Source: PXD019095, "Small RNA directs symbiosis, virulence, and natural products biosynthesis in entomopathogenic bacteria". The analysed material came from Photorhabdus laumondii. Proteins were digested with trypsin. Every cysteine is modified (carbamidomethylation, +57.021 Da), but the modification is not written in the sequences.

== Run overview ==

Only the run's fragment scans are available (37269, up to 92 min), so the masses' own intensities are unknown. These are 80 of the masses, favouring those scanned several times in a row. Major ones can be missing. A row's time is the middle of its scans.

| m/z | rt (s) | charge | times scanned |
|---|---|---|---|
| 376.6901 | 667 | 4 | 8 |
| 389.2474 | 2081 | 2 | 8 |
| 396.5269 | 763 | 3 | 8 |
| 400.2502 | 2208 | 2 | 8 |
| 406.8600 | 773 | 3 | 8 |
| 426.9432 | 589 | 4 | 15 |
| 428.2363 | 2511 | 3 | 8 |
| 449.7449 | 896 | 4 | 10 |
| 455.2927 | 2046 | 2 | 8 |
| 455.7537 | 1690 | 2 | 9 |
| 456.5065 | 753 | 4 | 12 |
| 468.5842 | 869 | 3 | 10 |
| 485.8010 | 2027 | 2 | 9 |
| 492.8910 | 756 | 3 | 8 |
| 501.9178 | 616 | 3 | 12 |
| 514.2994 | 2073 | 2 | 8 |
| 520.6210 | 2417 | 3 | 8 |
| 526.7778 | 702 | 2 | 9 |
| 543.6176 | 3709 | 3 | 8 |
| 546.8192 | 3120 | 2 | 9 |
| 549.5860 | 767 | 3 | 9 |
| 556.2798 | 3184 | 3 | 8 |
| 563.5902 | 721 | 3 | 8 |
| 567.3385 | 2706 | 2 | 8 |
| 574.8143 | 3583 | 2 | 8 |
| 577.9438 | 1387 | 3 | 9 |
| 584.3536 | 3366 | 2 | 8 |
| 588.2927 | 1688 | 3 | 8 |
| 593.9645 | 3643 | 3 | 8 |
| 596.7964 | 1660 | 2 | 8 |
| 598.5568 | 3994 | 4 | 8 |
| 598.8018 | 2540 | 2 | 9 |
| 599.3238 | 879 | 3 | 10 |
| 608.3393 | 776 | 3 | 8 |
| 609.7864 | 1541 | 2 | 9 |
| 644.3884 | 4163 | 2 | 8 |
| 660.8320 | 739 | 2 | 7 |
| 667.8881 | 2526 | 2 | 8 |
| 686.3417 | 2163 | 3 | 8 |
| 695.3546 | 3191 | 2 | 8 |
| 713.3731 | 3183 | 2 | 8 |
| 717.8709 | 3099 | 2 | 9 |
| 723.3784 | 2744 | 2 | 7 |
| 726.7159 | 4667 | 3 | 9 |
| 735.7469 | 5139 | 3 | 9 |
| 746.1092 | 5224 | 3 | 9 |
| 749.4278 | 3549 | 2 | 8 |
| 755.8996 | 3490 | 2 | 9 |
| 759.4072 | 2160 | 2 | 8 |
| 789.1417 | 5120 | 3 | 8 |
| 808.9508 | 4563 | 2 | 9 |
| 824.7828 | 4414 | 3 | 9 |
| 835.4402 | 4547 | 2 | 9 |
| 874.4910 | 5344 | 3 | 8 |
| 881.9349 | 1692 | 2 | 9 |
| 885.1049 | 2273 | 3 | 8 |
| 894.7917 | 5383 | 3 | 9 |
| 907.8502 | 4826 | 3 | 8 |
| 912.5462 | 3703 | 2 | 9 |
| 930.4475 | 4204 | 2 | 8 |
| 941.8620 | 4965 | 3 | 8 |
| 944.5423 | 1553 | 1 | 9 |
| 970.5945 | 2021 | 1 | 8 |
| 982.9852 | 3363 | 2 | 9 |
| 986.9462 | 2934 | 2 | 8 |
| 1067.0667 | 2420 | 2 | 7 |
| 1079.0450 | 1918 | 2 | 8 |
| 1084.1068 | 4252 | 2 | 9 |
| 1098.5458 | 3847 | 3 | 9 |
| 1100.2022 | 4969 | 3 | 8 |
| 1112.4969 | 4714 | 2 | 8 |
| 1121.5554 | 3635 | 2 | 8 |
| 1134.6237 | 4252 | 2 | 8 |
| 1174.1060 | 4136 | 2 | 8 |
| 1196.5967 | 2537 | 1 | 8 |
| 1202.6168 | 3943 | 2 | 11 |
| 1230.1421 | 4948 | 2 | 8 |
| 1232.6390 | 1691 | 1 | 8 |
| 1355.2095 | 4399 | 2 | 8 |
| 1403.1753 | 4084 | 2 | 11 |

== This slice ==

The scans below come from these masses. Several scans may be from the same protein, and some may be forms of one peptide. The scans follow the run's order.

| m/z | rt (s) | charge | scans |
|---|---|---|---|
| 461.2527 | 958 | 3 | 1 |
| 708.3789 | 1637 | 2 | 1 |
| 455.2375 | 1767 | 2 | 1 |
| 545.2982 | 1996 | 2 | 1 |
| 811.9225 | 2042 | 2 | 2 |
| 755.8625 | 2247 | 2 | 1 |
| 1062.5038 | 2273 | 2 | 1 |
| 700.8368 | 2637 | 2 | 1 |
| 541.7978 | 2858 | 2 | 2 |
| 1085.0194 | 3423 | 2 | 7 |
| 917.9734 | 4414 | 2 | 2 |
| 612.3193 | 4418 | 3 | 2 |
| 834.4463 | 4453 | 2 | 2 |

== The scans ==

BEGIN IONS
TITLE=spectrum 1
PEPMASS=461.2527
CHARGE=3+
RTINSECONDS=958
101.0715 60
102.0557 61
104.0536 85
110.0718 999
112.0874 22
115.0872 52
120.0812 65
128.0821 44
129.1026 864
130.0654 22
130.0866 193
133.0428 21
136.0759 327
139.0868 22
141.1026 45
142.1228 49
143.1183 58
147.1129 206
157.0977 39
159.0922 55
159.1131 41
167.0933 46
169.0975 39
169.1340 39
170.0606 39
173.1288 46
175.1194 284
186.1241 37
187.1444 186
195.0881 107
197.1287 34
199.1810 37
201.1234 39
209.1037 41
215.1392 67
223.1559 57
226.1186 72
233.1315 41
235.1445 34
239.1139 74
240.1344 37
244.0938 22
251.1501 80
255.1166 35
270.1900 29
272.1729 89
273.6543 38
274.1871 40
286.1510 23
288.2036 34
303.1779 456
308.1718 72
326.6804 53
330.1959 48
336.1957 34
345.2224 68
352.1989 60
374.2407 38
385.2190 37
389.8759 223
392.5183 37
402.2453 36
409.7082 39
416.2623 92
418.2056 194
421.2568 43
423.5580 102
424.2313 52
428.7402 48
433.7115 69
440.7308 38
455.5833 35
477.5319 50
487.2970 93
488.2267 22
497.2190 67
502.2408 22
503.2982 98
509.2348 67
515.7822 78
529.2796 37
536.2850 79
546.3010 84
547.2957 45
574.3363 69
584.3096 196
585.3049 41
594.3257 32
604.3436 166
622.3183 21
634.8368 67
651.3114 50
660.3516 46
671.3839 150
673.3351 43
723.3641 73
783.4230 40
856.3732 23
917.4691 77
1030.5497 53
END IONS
What it could be:
1. LTHLEEIKN(+0.98)QR | 99%
From: Glutamate dehydrogenase (GPY51_12675, A0A6L9JT33)
Interpreted peaks:
Imm-Q 101.0715
Imm-E 102.0557
Imm-H 110.0718
Imm-R-NH3 112.0874
y1 175.1194
a2 187.1444
b2-H2O 197.1287
b2 215.1392
y4++ 273.6543
y2-NH3 286.1510
y2 303.1779
y5++ 330.1959
b3 352.1989
y9+++ 389.8759
y3 418.2056
y10+++ 423.5580
int(HLEE) 509.2348
y8++ 515.7822
y4-NH3 529.2796
y4 546.3010
y4 isotope 547.2957
y9++ 584.3096
b5 594.3257
y10++ 634.8368
b6 723.3641
y7 917.4691
y8 1030.5497

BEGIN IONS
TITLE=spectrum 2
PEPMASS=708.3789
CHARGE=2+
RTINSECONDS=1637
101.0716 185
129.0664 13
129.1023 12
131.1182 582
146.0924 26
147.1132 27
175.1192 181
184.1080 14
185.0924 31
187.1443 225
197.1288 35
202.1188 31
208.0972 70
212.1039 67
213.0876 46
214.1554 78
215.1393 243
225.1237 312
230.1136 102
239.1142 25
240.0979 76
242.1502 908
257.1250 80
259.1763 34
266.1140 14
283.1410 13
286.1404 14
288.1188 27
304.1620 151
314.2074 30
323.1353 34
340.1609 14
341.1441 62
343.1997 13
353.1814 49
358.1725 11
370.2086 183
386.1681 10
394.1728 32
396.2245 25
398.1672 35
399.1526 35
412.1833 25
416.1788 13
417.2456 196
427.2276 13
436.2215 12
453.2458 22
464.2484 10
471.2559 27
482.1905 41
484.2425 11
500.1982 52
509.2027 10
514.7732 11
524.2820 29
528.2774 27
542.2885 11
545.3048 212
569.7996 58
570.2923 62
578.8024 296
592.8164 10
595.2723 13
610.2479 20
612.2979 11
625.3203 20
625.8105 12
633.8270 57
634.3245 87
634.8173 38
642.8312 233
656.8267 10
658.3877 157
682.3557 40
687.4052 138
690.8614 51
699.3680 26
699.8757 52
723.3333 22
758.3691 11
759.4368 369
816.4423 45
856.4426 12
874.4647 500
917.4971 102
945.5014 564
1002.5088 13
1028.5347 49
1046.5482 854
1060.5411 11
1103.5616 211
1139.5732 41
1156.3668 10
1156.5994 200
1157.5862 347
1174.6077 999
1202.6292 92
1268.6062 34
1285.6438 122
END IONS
What it could be:
1. LQQTADTLQIER | 99%
From: SnoaL-like domain-containing protein (GPY51_04525, A0A6L9JN76)
Interpreted peaks:
Imm-Q 101.0716
y1 175.1192
int(QT-CO) 202.1188
int(QT-H2O) 212.1039
a2 214.1554
b2-NH3 225.1237
int(QT) 230.1136
b2 242.1502
int(QQ) 257.1250
int(TAD) 288.1188
y2 304.1620
int(QQT-H2O) 340.1609
int(TLQ) 343.1997
b3-NH3 353.1814
int(QQT) 358.1725
b3 370.2086
int(QTAD) 416.1788
y3 417.2456
b4-H2O 453.2458
y8-H2O++ 464.2484
b4 471.2559
y9-H2O++ 514.7732
b5-H2O 524.2820
y4-NH3 528.2774
b5 542.2885
y4 545.3048
y10-H2O++ 578.8024
y11-H2O++ 642.8312
y5 658.3877
precursor-H2O++ 699.3680
b7 758.3691
y6 759.4368
y7 874.4647
y8 945.5014
y9-H2O 1028.5347
y9 1046.5482
y10-H2O 1156.5994
y10-NH3 1157.5862
y10 1174.6077
y11-NH3 1285.6438
Probable co-eluting peptide: TLVGETEPTSGVVK, 2+, precursor 708.88. Ions: y1 147.1132, b2 215.1393, b3 314.2074, y7 687.4052, y8 816.4423, y9 917.4971, y11 1103.5616, y12 1202.6292

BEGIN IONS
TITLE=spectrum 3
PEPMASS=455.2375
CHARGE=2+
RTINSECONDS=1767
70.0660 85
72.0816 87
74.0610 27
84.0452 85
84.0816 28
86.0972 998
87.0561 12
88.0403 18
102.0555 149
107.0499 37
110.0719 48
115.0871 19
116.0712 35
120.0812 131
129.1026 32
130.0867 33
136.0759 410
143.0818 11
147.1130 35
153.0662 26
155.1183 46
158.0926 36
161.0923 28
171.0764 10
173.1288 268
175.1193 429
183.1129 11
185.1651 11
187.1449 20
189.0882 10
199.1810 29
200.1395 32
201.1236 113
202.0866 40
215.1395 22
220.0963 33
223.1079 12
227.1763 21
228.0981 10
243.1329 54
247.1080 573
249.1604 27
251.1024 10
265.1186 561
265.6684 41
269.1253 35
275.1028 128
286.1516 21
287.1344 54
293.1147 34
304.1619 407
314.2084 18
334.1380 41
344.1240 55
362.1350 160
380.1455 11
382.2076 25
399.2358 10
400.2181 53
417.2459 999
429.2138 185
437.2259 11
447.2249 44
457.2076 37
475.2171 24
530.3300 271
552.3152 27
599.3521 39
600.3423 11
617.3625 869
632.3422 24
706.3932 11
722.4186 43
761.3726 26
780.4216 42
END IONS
What it could be:
1. EYSLLER | 99%
From: Glutamate dehydrogenase (GPY51_12675, A0A6L9JT33)
Interpreted peaks:
Imm-E-H2O 84.0452
Imm-L/I 86.0972
a1 102.0555
Imm-Y 136.0759
y1-NH3 158.0926
int(SL-CO) 173.1288
y1 175.1193
int(SL-H2O) 183.1129
int(LL-CO) 199.1810
int(SL) 201.1236
int(LE-CO) 215.1395
int(YS-CO) 223.1079
int(LL) 227.1763
int(LE) 243.1329
int(YS) 251.1024
a2 265.1186
y4++ 265.6684
b2-H2O 275.1028
y2-H2O 286.1516
y2-NH3 287.1344
b2 293.1147
y2 304.1619
int(SLL) 314.2084
b3-H2O 362.1350
b3 380.1455
y6-NH3++ 382.2076
y3-H2O 399.2358
y3-NH3 400.2181
y3 417.2459
b4-H2O 475.2171
y4 530.3300
y5-H2O 599.3521
y5 617.3625
y6 780.4216

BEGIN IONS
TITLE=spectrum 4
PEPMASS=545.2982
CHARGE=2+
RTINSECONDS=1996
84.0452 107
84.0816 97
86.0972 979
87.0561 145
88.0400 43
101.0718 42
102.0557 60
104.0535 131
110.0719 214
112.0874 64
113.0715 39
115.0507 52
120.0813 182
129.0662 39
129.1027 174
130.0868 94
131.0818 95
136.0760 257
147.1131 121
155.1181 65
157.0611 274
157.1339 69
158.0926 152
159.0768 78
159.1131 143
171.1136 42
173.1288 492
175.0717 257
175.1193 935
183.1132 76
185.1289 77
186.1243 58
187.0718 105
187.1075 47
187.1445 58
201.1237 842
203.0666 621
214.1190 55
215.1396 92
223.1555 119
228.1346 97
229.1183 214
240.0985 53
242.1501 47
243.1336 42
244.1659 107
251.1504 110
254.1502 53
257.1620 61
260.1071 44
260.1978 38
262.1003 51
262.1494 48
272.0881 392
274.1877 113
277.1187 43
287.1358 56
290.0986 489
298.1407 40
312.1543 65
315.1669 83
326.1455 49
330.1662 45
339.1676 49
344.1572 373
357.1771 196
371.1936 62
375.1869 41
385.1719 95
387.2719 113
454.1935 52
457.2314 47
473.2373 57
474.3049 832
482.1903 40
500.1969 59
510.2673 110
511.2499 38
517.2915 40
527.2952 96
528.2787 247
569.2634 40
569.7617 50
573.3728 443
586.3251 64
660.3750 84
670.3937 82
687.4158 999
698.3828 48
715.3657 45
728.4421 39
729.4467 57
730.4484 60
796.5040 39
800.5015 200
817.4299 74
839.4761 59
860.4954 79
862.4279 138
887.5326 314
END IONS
What it could be:
1. SDSLNVSIVR | 99%
From: SnoaL-like domain-containing protein (GPY51_04525, A0A6L9JN76)
Interpreted peaks:
Imm-L/I 86.0972
Imm-N 87.0561
Imm-D 88.0400
Imm-R-NH3 112.0874
y1-NH3 158.0926
int(VS-CO) 159.1131
int(SL-CO) 173.1288
a2 175.0717
y1 175.1193
int(SL-H2O) 183.1132
int(NV-CO) 186.1243
int(VS) 187.1075
int(SL) 201.1237
b2 203.0666
int(NV) 214.1190
int(LN) 228.1346
y2-NH3 257.1620
a3 262.1003
b3-H2O 272.0881
y2 274.1877
b3 290.0986
int(SLN) 315.1669
b4-H2O 385.1719
y3 387.2719
y4 474.3049
b5-NH3 500.1969
y5 573.3728
y6-NH3 670.3937
y6 687.4158
y7 800.5015
y8 887.5326

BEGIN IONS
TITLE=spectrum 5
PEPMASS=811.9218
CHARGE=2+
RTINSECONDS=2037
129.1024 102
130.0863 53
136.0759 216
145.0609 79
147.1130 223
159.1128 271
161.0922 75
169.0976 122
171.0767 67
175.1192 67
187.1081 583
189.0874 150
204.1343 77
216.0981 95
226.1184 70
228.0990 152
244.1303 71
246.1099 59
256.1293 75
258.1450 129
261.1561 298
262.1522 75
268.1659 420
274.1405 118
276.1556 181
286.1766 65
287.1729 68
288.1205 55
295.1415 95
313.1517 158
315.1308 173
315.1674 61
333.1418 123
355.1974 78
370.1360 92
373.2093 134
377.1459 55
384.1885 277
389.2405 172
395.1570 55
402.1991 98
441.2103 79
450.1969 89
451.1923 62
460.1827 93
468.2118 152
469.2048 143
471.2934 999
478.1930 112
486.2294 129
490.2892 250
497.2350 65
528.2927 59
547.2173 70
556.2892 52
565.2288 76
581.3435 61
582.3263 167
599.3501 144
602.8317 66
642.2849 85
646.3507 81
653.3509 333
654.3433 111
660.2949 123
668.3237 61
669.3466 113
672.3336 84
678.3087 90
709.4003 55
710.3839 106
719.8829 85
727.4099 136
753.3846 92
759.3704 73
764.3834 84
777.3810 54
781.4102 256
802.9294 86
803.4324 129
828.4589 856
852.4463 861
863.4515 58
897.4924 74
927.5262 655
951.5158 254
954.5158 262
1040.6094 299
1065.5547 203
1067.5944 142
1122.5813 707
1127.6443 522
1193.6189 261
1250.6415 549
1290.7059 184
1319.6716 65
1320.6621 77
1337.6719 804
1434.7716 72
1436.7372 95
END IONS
What it could be:
1. VSVSGAGNVAQYTIEK | 99%
From: Glutamate dehydrogenase (GPY51_12675, A0A6L9JT33)
Interpreted peaks:
y1-H2O 129.1024
y1-NH3 130.0863
Imm-Y 136.0759
int(SG) 145.0609
y1 147.1130
a2 159.1128
b2-H2O 169.0976
b2 187.1081
int(SGA) 216.0981
int(VSG-H2O) 226.1184
int(VSG) 244.1303
int(SVS-H2O) 256.1293
y2-H2O 258.1450
b3-H2O 268.1659
int(SVS) 274.1405
y2 276.1556
b3 286.1766
int(VSGA) 315.1674
b4-H2O 355.1974
b4 373.2093
y3 389.2405
y4 490.2892
y5 653.3509
y5 isotope 654.3433
b8 672.3336
b9-H2O 753.3846
y6-NH3 764.3834
y6 781.4102
y7 852.4463
y8 951.5158
y9 1065.5547
y10 1122.5813
y11 1193.6189
y12 1250.6415
y13-H2O 1319.6716
y13-H2O isotope 1320.6621
y13 1337.6719
y14 1436.7372
Probable co-eluting peptide: STGSYSLVTQQPLGGK, 2+, precursor 811.92. Ions: b2 189.0874, y2 204.1343, b3 246.1099, y3 261.1561, b4 333.1418, y5 471.2934, y6 599.3501, y7 727.4099, y8 828.4589, y9 927.5262, y10 1040.6094, y11 1127.6443, y12 1290.7059, y14 1434.7716

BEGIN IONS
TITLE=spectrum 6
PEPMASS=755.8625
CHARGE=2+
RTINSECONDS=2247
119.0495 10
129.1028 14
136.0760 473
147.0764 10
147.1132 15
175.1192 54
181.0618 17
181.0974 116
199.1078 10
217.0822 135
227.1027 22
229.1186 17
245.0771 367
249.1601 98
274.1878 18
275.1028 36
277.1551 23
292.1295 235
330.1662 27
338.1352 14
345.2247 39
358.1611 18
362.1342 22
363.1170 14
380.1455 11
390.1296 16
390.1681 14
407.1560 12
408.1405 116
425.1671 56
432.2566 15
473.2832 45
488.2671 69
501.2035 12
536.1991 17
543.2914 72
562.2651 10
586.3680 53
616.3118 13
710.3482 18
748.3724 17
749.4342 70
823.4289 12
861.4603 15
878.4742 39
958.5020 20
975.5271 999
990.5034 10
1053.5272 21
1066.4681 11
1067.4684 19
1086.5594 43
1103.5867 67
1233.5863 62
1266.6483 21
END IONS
What it could be:
1. DEYQPEYLQAVR | 99%
From: Glutamate dehydrogenase (GPY51_12675, A0A6L9JT33)
Interpreted peaks:
Imm-Y 136.0760
y1 175.1192
int(PE-CO) 199.1078
a2 217.0822
int(PE) 227.1027
b2 245.0771
y2 274.1878
int(YQ) 292.1295
y3 345.2247
a3 380.1455
b3-H2O 390.1296
int(PEY) 390.1681
b3 408.1405
y4 473.2832
y8++ 488.2671
b4 536.1991
y9-H2O++ 543.2914
y5 586.3680
y6 749.4342
y7 878.4742
y8-NH3 958.5020
y8 975.5271
y9-NH3 1086.5594
y9 1103.5867
y10 1266.6483
Probable co-eluting peptide: YLGGEELTEEEIK, 2+, precursor 755.37. Ions: y1 147.1132, b2 277.1551, y6 748.3724, y7 861.4603, y8 990.5034, y11 1233.5863

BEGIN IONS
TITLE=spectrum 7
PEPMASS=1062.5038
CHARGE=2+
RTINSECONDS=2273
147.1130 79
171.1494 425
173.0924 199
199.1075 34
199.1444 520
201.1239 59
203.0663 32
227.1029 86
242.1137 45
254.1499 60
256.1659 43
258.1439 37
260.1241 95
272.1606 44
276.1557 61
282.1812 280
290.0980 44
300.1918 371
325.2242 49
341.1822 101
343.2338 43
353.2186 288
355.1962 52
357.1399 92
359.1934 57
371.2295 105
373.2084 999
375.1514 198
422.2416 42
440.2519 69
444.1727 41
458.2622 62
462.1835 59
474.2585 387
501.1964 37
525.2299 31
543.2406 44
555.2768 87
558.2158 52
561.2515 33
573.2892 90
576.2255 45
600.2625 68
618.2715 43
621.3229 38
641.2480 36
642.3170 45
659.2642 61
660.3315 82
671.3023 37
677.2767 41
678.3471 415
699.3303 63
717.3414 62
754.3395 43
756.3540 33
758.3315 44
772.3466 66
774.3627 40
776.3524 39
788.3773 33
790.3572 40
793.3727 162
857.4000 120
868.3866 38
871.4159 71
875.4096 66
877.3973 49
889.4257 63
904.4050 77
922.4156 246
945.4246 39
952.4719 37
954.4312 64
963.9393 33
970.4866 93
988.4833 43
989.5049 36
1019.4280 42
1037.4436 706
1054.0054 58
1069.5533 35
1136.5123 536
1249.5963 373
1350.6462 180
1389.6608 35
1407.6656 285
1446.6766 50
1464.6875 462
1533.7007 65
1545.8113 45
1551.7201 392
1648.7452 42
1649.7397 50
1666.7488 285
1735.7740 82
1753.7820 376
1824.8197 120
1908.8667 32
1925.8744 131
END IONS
What it could be:
1. VVTASDSGGTLVDEDGFTPEK | 99%
From: Glutamate dehydrogenase (GPY51_12675, A0A6L9JT33)
Interpreted peaks:
y1 147.1130
a2 171.1494
int(TA) 173.0924
int(TP) 199.1075
b2 199.1444
int(VT) 201.1239
int(SD) 203.0663
int(PE) 227.1029
int(TAS-H2O) 242.1137
int(VTA-H2O) 254.1499
y2-H2O 258.1439
int(TAS) 260.1241
int(VTA) 272.1606
y2 276.1557
b3-H2O 282.1812
int(SDS) 290.0980
b3 300.1918
a4 343.2338
b4-H2O 353.2186
y3-H2O 355.1962
int(VTAS) 359.1934
b4 371.2295
y3 373.2084
int(TASD) 375.1514
b5-H2O 440.2519
b5 458.2622
y4 474.2585
b6-H2O 555.2768
b6 573.2892
y5 621.3229
y6 678.3471
b8-H2O 699.3303
b8 717.3414
b9-H2O 756.3540
b9 774.3627
y7 793.3727
b10-H2O 857.4000
y17-H2O++ 868.3866
b10 875.4096
y17++ 877.3973
y8-H2O 904.4050
y8 922.4156
y19-H2O++ 954.4312
b11-H2O 970.4866
y9-H2O 1019.4280
y9 1037.4436
b12-H2O 1069.5533
y10 1136.5123
y11 1249.5963
y12 1350.6462
y13-H2O 1389.6608
y13 1407.6656
y14 1464.6875
y15-H2O 1533.7007
y15 1551.7201
y16-H2O 1648.7452
y16-H2O isotope 1649.7397
y16 1666.7488
y17-H2O 1735.7740
y17 1753.7820
y18 1824.8197
y19 1925.8744

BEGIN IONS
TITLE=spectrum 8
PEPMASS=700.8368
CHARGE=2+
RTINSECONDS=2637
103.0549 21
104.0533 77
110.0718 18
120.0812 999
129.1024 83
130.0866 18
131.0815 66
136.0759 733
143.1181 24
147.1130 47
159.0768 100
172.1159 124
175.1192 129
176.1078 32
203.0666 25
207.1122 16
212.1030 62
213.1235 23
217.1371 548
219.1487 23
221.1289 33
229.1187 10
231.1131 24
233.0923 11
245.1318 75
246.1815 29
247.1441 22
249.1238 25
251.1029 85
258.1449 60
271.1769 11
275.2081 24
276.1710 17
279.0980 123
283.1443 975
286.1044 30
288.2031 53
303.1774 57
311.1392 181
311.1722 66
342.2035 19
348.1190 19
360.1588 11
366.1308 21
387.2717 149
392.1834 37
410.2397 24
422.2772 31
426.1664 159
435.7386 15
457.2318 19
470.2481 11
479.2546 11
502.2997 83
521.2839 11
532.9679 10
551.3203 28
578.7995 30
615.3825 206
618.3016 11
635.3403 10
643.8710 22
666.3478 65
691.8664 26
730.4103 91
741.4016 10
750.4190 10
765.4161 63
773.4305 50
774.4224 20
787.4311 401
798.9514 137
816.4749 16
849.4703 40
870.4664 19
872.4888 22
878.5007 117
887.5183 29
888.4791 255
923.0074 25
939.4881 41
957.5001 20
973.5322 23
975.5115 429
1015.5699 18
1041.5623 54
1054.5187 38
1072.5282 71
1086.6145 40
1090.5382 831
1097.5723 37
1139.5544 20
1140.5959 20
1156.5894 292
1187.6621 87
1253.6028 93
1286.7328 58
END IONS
What it could be:
1. FYDSTGDIDVLR | 99%
From: SnoaL-like domain-containing protein (GPY51_04525, A0A6L9JN76)
Interpreted peaks:
Imm-F 120.0812
int(TG-CO) 131.0815
Imm-Y 136.0759
int(TG) 159.0768
y1 175.1192
int(DS) 203.0666
int(DI) 229.1187
int(YD-CO) 251.1029
y2-NH3 271.1769
int(YD) 279.0980
a2 283.1443
y2 288.2031
b2 311.1392
int(YDS-H2O) 348.1190
int(YDS) 366.1308
y3 387.2717
b3 426.1664
y8-H2O++ 435.7386
y9-H2O++ 479.2546
y4 502.2997
y5 615.3825
y11-H2O++ 618.3016
y6 730.4103
y7 787.4311
y8-H2O 870.4664
y8 888.4791
y9-H2O 957.5001
y9 975.5115
y10-H2O 1072.5282
y10 1090.5382
y11 1253.6028
Probable co-eluting peptide: MINYLVDEFKK, 2+, precursor 700.37. Ions: y1 147.1130, b2 245.1318, y2 275.2081, y3 422.2772, y4 551.3203, y5 666.3478, y6 765.4161, y7 878.5007, y8 1041.5623

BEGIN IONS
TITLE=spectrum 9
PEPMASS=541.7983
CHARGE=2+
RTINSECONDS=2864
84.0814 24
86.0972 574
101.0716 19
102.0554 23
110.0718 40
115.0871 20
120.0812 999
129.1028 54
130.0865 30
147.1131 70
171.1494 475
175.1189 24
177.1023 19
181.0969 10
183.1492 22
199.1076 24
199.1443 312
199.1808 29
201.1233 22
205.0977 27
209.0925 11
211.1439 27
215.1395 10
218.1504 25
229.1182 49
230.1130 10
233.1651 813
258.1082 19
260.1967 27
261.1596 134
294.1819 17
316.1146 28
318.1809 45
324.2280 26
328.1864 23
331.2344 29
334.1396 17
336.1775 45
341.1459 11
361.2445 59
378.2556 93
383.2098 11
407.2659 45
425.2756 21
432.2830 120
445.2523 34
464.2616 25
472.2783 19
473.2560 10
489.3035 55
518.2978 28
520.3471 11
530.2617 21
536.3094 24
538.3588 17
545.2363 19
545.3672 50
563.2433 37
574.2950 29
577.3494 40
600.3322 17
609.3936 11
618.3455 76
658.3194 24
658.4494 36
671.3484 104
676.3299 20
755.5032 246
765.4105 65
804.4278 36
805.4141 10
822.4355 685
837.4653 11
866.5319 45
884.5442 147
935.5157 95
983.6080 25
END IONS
What it could be:
1. FLGFEQTLK | 99%
From: Glutamate dehydrogenase (GPY51_12675, A0A6L9JT33)
Interpreted peaks:
Imm-K-NH3 84.0814
Imm-L/I 86.0972
Imm-Q 101.0716
Imm-E 102.0554
Imm-F 120.0812
y1-H2O 129.1028
y1-NH3 130.0865
y1 147.1131
int(GF-CO) 177.1023
int(GF) 205.0977
int(TL) 215.1395
int(QT) 230.1130
a2 233.1651
int(EQ) 258.1082
y2 260.1967
b2 261.1596
b3 318.1809
int(GFE) 334.1396
y3 361.2445
y6++ 383.2098
y4-NH3 472.2783
y4 489.3035
y5-H2O 600.3322
y5 618.3455
y6 765.4105
y7-H2O 804.4278
y7 822.4355
y8 935.5157
Probable co-eluting peptide: VVEPLITLAK, 2+, precursor 541.85. Ions: b2 199.1443, y2 218.1504, b3 328.1864, y3 331.2344, y4 432.2830, y5 545.3672, y6 658.4494, y7 755.5032, y8 884.5442, y9 983.6080

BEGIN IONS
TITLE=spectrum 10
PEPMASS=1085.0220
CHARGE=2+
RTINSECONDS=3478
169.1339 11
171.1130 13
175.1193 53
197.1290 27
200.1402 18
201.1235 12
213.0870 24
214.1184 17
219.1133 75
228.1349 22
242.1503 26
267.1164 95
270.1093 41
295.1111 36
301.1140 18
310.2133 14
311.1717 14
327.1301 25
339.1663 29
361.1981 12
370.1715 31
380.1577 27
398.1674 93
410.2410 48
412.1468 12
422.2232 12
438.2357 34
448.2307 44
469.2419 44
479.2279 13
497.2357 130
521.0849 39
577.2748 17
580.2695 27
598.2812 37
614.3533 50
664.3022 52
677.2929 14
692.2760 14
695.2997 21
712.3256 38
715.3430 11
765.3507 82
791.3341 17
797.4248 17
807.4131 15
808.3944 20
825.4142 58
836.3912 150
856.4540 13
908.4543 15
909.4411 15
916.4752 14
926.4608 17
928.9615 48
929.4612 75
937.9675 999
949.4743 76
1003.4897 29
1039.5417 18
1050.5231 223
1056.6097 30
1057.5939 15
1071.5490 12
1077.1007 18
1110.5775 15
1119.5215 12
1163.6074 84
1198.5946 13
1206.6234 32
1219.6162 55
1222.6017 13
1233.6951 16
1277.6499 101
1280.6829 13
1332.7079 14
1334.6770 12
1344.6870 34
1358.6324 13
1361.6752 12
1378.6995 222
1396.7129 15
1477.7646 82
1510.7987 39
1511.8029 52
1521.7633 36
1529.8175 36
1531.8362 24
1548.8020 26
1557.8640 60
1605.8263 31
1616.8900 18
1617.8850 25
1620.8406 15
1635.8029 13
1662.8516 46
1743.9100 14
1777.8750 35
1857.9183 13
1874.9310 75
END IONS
What it could be: unidentified

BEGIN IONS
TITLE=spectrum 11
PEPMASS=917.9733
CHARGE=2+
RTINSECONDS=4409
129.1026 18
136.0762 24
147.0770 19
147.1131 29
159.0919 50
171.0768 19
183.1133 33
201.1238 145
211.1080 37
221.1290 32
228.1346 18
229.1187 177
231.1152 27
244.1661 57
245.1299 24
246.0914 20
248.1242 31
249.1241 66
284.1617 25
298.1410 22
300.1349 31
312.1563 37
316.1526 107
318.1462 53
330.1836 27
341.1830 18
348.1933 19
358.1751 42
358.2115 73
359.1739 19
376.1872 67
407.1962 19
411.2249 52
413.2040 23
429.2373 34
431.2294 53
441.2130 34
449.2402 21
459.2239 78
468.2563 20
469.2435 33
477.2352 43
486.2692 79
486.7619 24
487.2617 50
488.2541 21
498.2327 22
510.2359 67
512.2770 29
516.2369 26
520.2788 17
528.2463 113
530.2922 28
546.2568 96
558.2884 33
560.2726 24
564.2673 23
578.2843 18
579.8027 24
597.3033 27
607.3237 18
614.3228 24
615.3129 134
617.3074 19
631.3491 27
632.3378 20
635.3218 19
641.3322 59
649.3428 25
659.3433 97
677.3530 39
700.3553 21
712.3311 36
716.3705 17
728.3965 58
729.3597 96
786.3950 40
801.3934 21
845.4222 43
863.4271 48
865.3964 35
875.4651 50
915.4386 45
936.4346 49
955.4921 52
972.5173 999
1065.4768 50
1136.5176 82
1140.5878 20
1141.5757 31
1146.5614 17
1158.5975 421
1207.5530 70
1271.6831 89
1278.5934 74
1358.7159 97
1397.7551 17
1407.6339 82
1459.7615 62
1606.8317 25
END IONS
What it could be:
1. EVFTSLWPFLEQNPK | 99%
From: Glutamate dehydrogenase (GPY51_12675, A0A6L9JT33)
Interpreted peaks:
y1-H2O 129.1026
y1 147.1131
Imm-W 159.0919
a2 201.1238
b2-H2O 211.1080
int(FT-CO) 221.1290
b2 229.1187
int(FT-H2O) 231.1152
y2 244.1661
int(PF) 245.1299
int(FT) 249.1241
y3-NH3 341.1830
a3 348.1933
b3-H2O 358.1751
y3 358.2115
b3-H2O isotope 359.1739
b3 376.1872
a4 449.2402
b4-H2O 459.2239
y4-H2O 468.2563
y4-NH3 469.2435
b4 477.2352
y4 486.2692
y8++ 486.7619
int(PFLE) 487.2617
int(TSLW) 488.2541
b5-H2O 546.2568
b5 564.2673
y9++ 579.8027
y5-H2O 597.3033
y5 615.3129
b6-H2O 659.3433
b6 677.3530
y6 728.3965
int(PFLEQN) 729.3597
b7-H2O 845.4222
b7 863.4271
y7 875.4651
y8-NH3 955.4921
y8 972.5173
y9-H2O 1140.5878
y9-NH3 1141.5757
y9 1158.5975
y10 1271.6831
y11 1358.7159
y12 1459.7615
y13 1606.8317

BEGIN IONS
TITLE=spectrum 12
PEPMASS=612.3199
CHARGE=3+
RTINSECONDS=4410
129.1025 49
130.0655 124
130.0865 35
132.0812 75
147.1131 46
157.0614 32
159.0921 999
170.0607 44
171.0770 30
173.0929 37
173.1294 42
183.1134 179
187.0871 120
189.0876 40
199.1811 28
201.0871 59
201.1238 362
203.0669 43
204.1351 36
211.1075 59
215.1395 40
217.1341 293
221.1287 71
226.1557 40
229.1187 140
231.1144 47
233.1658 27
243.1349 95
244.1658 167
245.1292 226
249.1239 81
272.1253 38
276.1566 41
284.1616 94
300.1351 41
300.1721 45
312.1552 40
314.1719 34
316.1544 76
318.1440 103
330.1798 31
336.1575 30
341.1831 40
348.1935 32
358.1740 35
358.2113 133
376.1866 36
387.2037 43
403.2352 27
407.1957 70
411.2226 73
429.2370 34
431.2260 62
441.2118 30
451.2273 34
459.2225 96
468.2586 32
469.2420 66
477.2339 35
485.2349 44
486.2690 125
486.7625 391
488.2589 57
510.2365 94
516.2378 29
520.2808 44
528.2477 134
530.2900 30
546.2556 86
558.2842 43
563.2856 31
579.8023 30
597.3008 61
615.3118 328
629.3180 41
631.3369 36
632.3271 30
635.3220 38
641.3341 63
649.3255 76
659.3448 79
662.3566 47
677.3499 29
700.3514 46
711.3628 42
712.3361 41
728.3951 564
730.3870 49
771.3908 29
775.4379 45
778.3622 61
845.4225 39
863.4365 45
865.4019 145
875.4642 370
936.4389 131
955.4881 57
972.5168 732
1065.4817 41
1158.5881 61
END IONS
The same neutral mass as scan 11, in a different charge state and at about the same time. The peaks in common include that scan's y4, y5, y6, y7, y8, y8++, y9 and y9++.
What it could be:
1. EVFTSLWPFLEQNPK | 99%
From: Glutamate dehydrogenase (GPY51_12675, A0A6L9JT33)
Interpreted peaks:
y1-H2O 129.1025
y1-NH3 130.0865
y1 147.1131
Imm-W 159.0921
int(TS-H2O) 171.0770
int(TS) 189.0876
a2 201.1238
b2-H2O 211.1075
int(LE-CO) 215.1395
int(PF-CO) 217.1341
int(FT-CO) 221.1287
y2-H2O 226.1557
b2 229.1187
int(FT-H2O) 231.1144
int(LE) 243.1349
y2 244.1658
int(PF) 245.1292
int(FT) 249.1239
int(LW) 300.1721
int(FTS-H2O) 318.1440
int(FTS) 336.1575
y3-NH3 341.1831
a3 348.1935
b3-H2O 358.1740
y3 358.2113
b3 376.1866
int(SLW) 387.2037
b4-H2O 459.2225
y4-H2O 468.2586
y4-NH3 469.2420
b4 477.2339
int(LEQN) 485.2349
y4 486.2690
y8++ 486.7625
int(TSLW) 488.2589
b5-H2O 546.2556
y9++ 579.8023
y5-H2O 597.3008
y5 615.3118
b6-H2O 659.3448
b6 677.3499
y6-NH3 711.3628
y6 728.3951
y12++ 730.3870
b7-H2O 845.4225
b7 863.4365
y7 875.4642
y8-NH3 955.4881
y8 972.5168
y9 1158.5881

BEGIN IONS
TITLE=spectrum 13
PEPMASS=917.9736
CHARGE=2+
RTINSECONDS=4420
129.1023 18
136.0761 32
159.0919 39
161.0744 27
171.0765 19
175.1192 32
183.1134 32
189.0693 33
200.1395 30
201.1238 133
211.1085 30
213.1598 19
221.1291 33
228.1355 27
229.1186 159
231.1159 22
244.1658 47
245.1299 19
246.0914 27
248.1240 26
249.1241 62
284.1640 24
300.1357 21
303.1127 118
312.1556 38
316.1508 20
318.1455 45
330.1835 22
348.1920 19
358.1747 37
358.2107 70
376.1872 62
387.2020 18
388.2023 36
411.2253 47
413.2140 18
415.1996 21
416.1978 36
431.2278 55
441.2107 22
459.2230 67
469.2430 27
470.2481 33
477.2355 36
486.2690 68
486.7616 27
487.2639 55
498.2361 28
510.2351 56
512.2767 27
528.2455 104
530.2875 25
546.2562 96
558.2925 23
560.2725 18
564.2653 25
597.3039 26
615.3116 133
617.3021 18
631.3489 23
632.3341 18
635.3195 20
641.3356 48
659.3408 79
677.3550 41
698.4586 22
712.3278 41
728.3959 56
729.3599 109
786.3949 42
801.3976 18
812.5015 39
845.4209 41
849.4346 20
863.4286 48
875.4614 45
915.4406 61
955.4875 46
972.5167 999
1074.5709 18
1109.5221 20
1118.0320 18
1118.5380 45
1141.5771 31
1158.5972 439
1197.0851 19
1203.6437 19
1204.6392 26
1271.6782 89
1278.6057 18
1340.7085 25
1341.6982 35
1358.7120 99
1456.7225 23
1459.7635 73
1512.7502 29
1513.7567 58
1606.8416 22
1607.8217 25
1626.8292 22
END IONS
Same precursor as scan 11 and at about the same time. Shared peaks include scan 11's y7, y8, y8++, y9, y10, y11, y12 and y13.
What it could be:
1. EVFTSLWPFLEQNPK | 99%
From: Glutamate dehydrogenase (GPY51_12675, A0A6L9JT33)
Interpreted peaks:
y1-H2O 129.1023
Imm-W 159.0919
a2 201.1238
b2-H2O 211.1085
int(FT-CO) 221.1291
b2 229.1186
int(FT-H2O) 231.1159
y2 244.1658
int(PF) 245.1299
int(FT) 249.1241
a3 348.1920
b3-H2O 358.1747
y3 358.2107
b3 376.1872
int(SLW) 387.2020
b4-H2O 459.2230
y4-NH3 469.2430
b4 477.2355
y4 486.2690
y8++ 486.7616
b5-H2O 546.2562
b5 564.2653
y5-H2O 597.3039
y5 615.3116
b6-H2O 659.3408
b6 677.3550
y6 728.3959
int(PFLEQN) 729.3599
b7-H2O 845.4209
b7 863.4286
y7 875.4614
y8-NH3 955.4875
y8 972.5167
y9-NH3 1141.5771
y9 1158.5972
y10 1271.6782
y11-H2O 1340.7085
y11-NH3 1341.6982
y11 1358.7120
y12 1459.7635
y13 1606.8416
y13 isotope 1607.8217

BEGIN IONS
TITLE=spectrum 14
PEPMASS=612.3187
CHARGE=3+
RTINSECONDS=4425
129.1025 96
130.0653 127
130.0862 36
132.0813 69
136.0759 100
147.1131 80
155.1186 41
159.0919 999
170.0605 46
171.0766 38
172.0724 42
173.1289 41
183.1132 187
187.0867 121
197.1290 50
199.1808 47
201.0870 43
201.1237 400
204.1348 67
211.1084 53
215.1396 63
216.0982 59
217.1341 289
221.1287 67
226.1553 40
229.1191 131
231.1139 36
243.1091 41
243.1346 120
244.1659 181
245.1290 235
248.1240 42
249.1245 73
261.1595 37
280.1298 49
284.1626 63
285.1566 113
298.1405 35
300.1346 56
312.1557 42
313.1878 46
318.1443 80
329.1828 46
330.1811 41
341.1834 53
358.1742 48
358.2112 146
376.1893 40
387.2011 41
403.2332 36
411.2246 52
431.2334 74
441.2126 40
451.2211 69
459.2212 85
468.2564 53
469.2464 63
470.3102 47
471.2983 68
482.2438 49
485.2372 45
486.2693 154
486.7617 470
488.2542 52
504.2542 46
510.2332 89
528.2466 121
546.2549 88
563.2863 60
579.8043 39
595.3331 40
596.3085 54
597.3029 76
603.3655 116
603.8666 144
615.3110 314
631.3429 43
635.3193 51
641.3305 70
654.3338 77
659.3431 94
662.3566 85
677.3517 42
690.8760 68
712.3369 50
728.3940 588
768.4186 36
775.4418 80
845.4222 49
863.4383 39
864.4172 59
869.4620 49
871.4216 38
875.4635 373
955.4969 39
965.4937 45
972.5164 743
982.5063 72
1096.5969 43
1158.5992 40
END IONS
The same neutral mass as scan 13, at another charge and at about the same time. Shared peaks include scan 13's y3, y4, y5, y6, y7, y8, y8++ and y9.
What it could be:
1. EVFTSLWPFLEQNPK | 99%
From: Glutamate dehydrogenase (GPY51_12675, A0A6L9JT33)
Interpreted peaks:
y1-H2O 129.1025
y1-NH3 130.0862
y1 147.1131
Imm-W 159.0919
a2 201.1237
b2-H2O 211.1084
int(LE-CO) 215.1396
int(PF-CO) 217.1341
int(FT-CO) 221.1287
y2-H2O 226.1553
b2 229.1191
int(FT-H2O) 231.1139
int(QN) 243.1091
int(LE) 243.1346
y2 244.1659
int(PF) 245.1290
int(FT) 249.1245
int(FL) 261.1595
y3-NH3 341.1834
b3-H2O 358.1742
y3 358.2112
b3 376.1893
int(SLW) 387.2011
b4-H2O 459.2212
y4-H2O 468.2564
y4-NH3 469.2464
int(LEQN) 485.2372
y4 486.2693
y8++ 486.7617
int(TSLW) 488.2542
b5-H2O 546.2549
y9++ 579.8043
y5-H2O 597.3029
y5 615.3110
b6-H2O 659.3431
b6 677.3517
y6 728.3940
b7-H2O 845.4222
b7 863.4383
y7 875.4635
y8-NH3 955.4969
y8 972.5164
y9 1158.5992

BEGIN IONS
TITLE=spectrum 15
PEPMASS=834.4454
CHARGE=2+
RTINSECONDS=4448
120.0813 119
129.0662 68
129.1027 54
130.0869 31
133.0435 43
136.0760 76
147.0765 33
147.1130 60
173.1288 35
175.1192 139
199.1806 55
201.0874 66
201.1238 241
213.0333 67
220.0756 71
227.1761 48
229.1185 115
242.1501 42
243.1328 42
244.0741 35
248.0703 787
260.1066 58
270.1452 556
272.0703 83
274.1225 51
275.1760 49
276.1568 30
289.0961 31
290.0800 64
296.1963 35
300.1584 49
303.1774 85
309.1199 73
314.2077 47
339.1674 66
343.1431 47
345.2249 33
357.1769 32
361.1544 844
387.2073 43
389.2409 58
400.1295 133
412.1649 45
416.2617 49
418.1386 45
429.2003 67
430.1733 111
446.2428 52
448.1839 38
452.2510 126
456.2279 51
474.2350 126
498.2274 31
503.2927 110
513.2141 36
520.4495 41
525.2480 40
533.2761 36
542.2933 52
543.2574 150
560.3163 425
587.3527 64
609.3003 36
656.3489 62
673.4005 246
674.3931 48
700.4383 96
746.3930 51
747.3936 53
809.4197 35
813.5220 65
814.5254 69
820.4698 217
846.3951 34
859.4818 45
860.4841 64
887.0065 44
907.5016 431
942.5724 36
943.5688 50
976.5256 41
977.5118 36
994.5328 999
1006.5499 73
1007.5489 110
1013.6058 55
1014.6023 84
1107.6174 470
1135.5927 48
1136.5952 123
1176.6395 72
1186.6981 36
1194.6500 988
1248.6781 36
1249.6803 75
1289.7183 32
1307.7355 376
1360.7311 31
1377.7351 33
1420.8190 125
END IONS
What it could be:
1. SCLLSLSSFLGSIQR | 99%
From: Glutamate dehydrogenase (GPY51_12675, A0A6L9JT33)
Interpreted peaks:
Imm-F 120.0813
Imm-C(cam) 133.0435
int(LS-CO) 173.1288
y1 175.1192
int(LL-CO) 199.1806
int(LS) 201.1238
a2 220.0756
int(LL) 227.1761
int(IQ) 242.1501
b2 248.0703
int(CL) 274.1225
int(LLS-H2O) 296.1963
y2 303.1774
int(LLS) 314.2077
b3-H2O 343.1431
b3 361.1544
int(CLL) 387.2073
y3 416.2617
a4 446.2428
b4-H2O 456.2279
b4 474.2350
y4 503.2927
b5-H2O 543.2574
y5 560.3163
b6-H2O 656.3489
y6 673.4005
y6 isotope 674.3931
y7 820.4698
y8 907.5016
y9-H2O 976.5256
y9 994.5328
y10 1107.6174
y11-H2O 1176.6395
y11 1194.6500
y12-H2O 1289.7183
y12 1307.7355
y13 1420.8190

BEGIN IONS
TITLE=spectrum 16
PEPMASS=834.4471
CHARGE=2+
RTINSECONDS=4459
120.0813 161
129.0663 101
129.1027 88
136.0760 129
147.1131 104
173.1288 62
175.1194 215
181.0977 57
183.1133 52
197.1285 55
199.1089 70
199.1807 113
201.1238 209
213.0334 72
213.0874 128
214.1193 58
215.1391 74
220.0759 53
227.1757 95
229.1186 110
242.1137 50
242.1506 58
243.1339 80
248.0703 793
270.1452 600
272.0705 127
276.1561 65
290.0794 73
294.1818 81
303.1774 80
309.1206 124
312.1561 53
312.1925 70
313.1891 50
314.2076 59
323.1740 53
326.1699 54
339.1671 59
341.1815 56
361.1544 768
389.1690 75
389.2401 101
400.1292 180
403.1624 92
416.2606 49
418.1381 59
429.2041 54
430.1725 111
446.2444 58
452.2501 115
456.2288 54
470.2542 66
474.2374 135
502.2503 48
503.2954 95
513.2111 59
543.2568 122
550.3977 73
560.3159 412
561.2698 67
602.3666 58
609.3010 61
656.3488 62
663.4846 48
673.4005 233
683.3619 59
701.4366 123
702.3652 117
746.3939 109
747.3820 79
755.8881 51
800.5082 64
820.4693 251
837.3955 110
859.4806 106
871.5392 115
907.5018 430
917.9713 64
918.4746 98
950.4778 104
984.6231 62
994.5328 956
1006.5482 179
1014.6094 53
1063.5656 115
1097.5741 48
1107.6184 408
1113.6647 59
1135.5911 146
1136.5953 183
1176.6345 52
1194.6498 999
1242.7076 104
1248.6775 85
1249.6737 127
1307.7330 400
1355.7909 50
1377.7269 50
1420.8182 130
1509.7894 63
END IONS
Same precursor as scan 15 and at about the same time. Shared peaks include that scan's y6, y7, y8, y9, y10, y11, y12 and y13.
What it could be:
1. SCLLSLSSFLGSIQR | 99%
From: Glutamate dehydrogenase (GPY51_12675, A0A6L9JT33)
Interpreted peaks:
Imm-F 120.0813
int(LS-CO) 173.1288
y1 175.1194
int(LS-H2O) 183.1133
int(LL-CO) 199.1807
int(LS) 201.1238
a2 220.0759
int(LL) 227.1757
int(IQ) 242.1506
b2 248.0703
y2 303.1774
int(LLS) 314.2076
b3 361.1544
y3 416.2606
a4 446.2444
b4-H2O 456.2288
b4 474.2374
y4 503.2954
b5-H2O 543.2568
y5 560.3159
b5 561.2698
b6-H2O 656.3488
y6 673.4005
y7 820.4693
y8 907.5018
y9 994.5328
y10 1107.6184
y11-H2O 1176.6345
y11 1194.6498
y12 1307.7330
y13 1420.8182

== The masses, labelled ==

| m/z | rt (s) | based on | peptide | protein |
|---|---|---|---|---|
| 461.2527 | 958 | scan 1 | LTHLEEIKN(+0.98)QR | Glutamate dehydrogenase (A0A6L9JT33) |
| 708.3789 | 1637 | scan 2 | LQQTADTLQIER | SnoaL-like domain-containing protein (A0A6L9JN76) |
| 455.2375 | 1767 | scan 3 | EYSLLER | Glutamate dehydrogenase (A0A6L9JT33) |
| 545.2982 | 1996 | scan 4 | SDSLNVSIVR | SnoaL-like domain-containing protein (A0A6L9JN76) |
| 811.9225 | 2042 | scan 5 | VSVSGAGNVAQYTIEK | Glutamate dehydrogenase (A0A6L9JT33) |
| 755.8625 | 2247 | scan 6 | DEYQPEYLQAVR | Glutamate dehydrogenase (A0A6L9JT33) |
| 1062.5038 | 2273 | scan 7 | VVTASDSGGTLVDEDGFTPEK | Glutamate dehydrogenase (A0A6L9JT33) |
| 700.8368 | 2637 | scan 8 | FYDSTGDIDVLR | SnoaL-like domain-containing protein (A0A6L9JN76) |
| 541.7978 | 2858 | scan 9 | FLGFEQTLK | Glutamate dehydrogenase (A0A6L9JT33) |
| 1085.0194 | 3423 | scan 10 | unknown | - |
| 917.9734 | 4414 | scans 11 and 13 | EVFTSLWPFLEQNPK | Glutamate dehydrogenase (A0A6L9JT33) |
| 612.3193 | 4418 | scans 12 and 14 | EVFTSLWPFLEQNPK | Glutamate dehydrogenase (A0A6L9JT33) |
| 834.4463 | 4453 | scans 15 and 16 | SCLLSLSSFLGSIQR | Glutamate dehydrogenase (A0A6L9JT33) |

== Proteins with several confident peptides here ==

- Scans 1, 3, 5, 6, 7, 9, 11, 12, 13, 14, 15 and 16: 8 peptides of Glutamate dehydrogenase (GPY51_12675, A0A6L9JT33). These scans cover residues 2-16, 18-44, 47-53, 108-116, 235-250 and 258-289 of its 447 residues.
- Scans 2, 4 and 8: 3 peptides of SnoaL-like domain-containing protein (GPY51_04525, A0A6L9JN76). These scans cover residues 2-11, 13-24 and 114-125 of its 133 residues.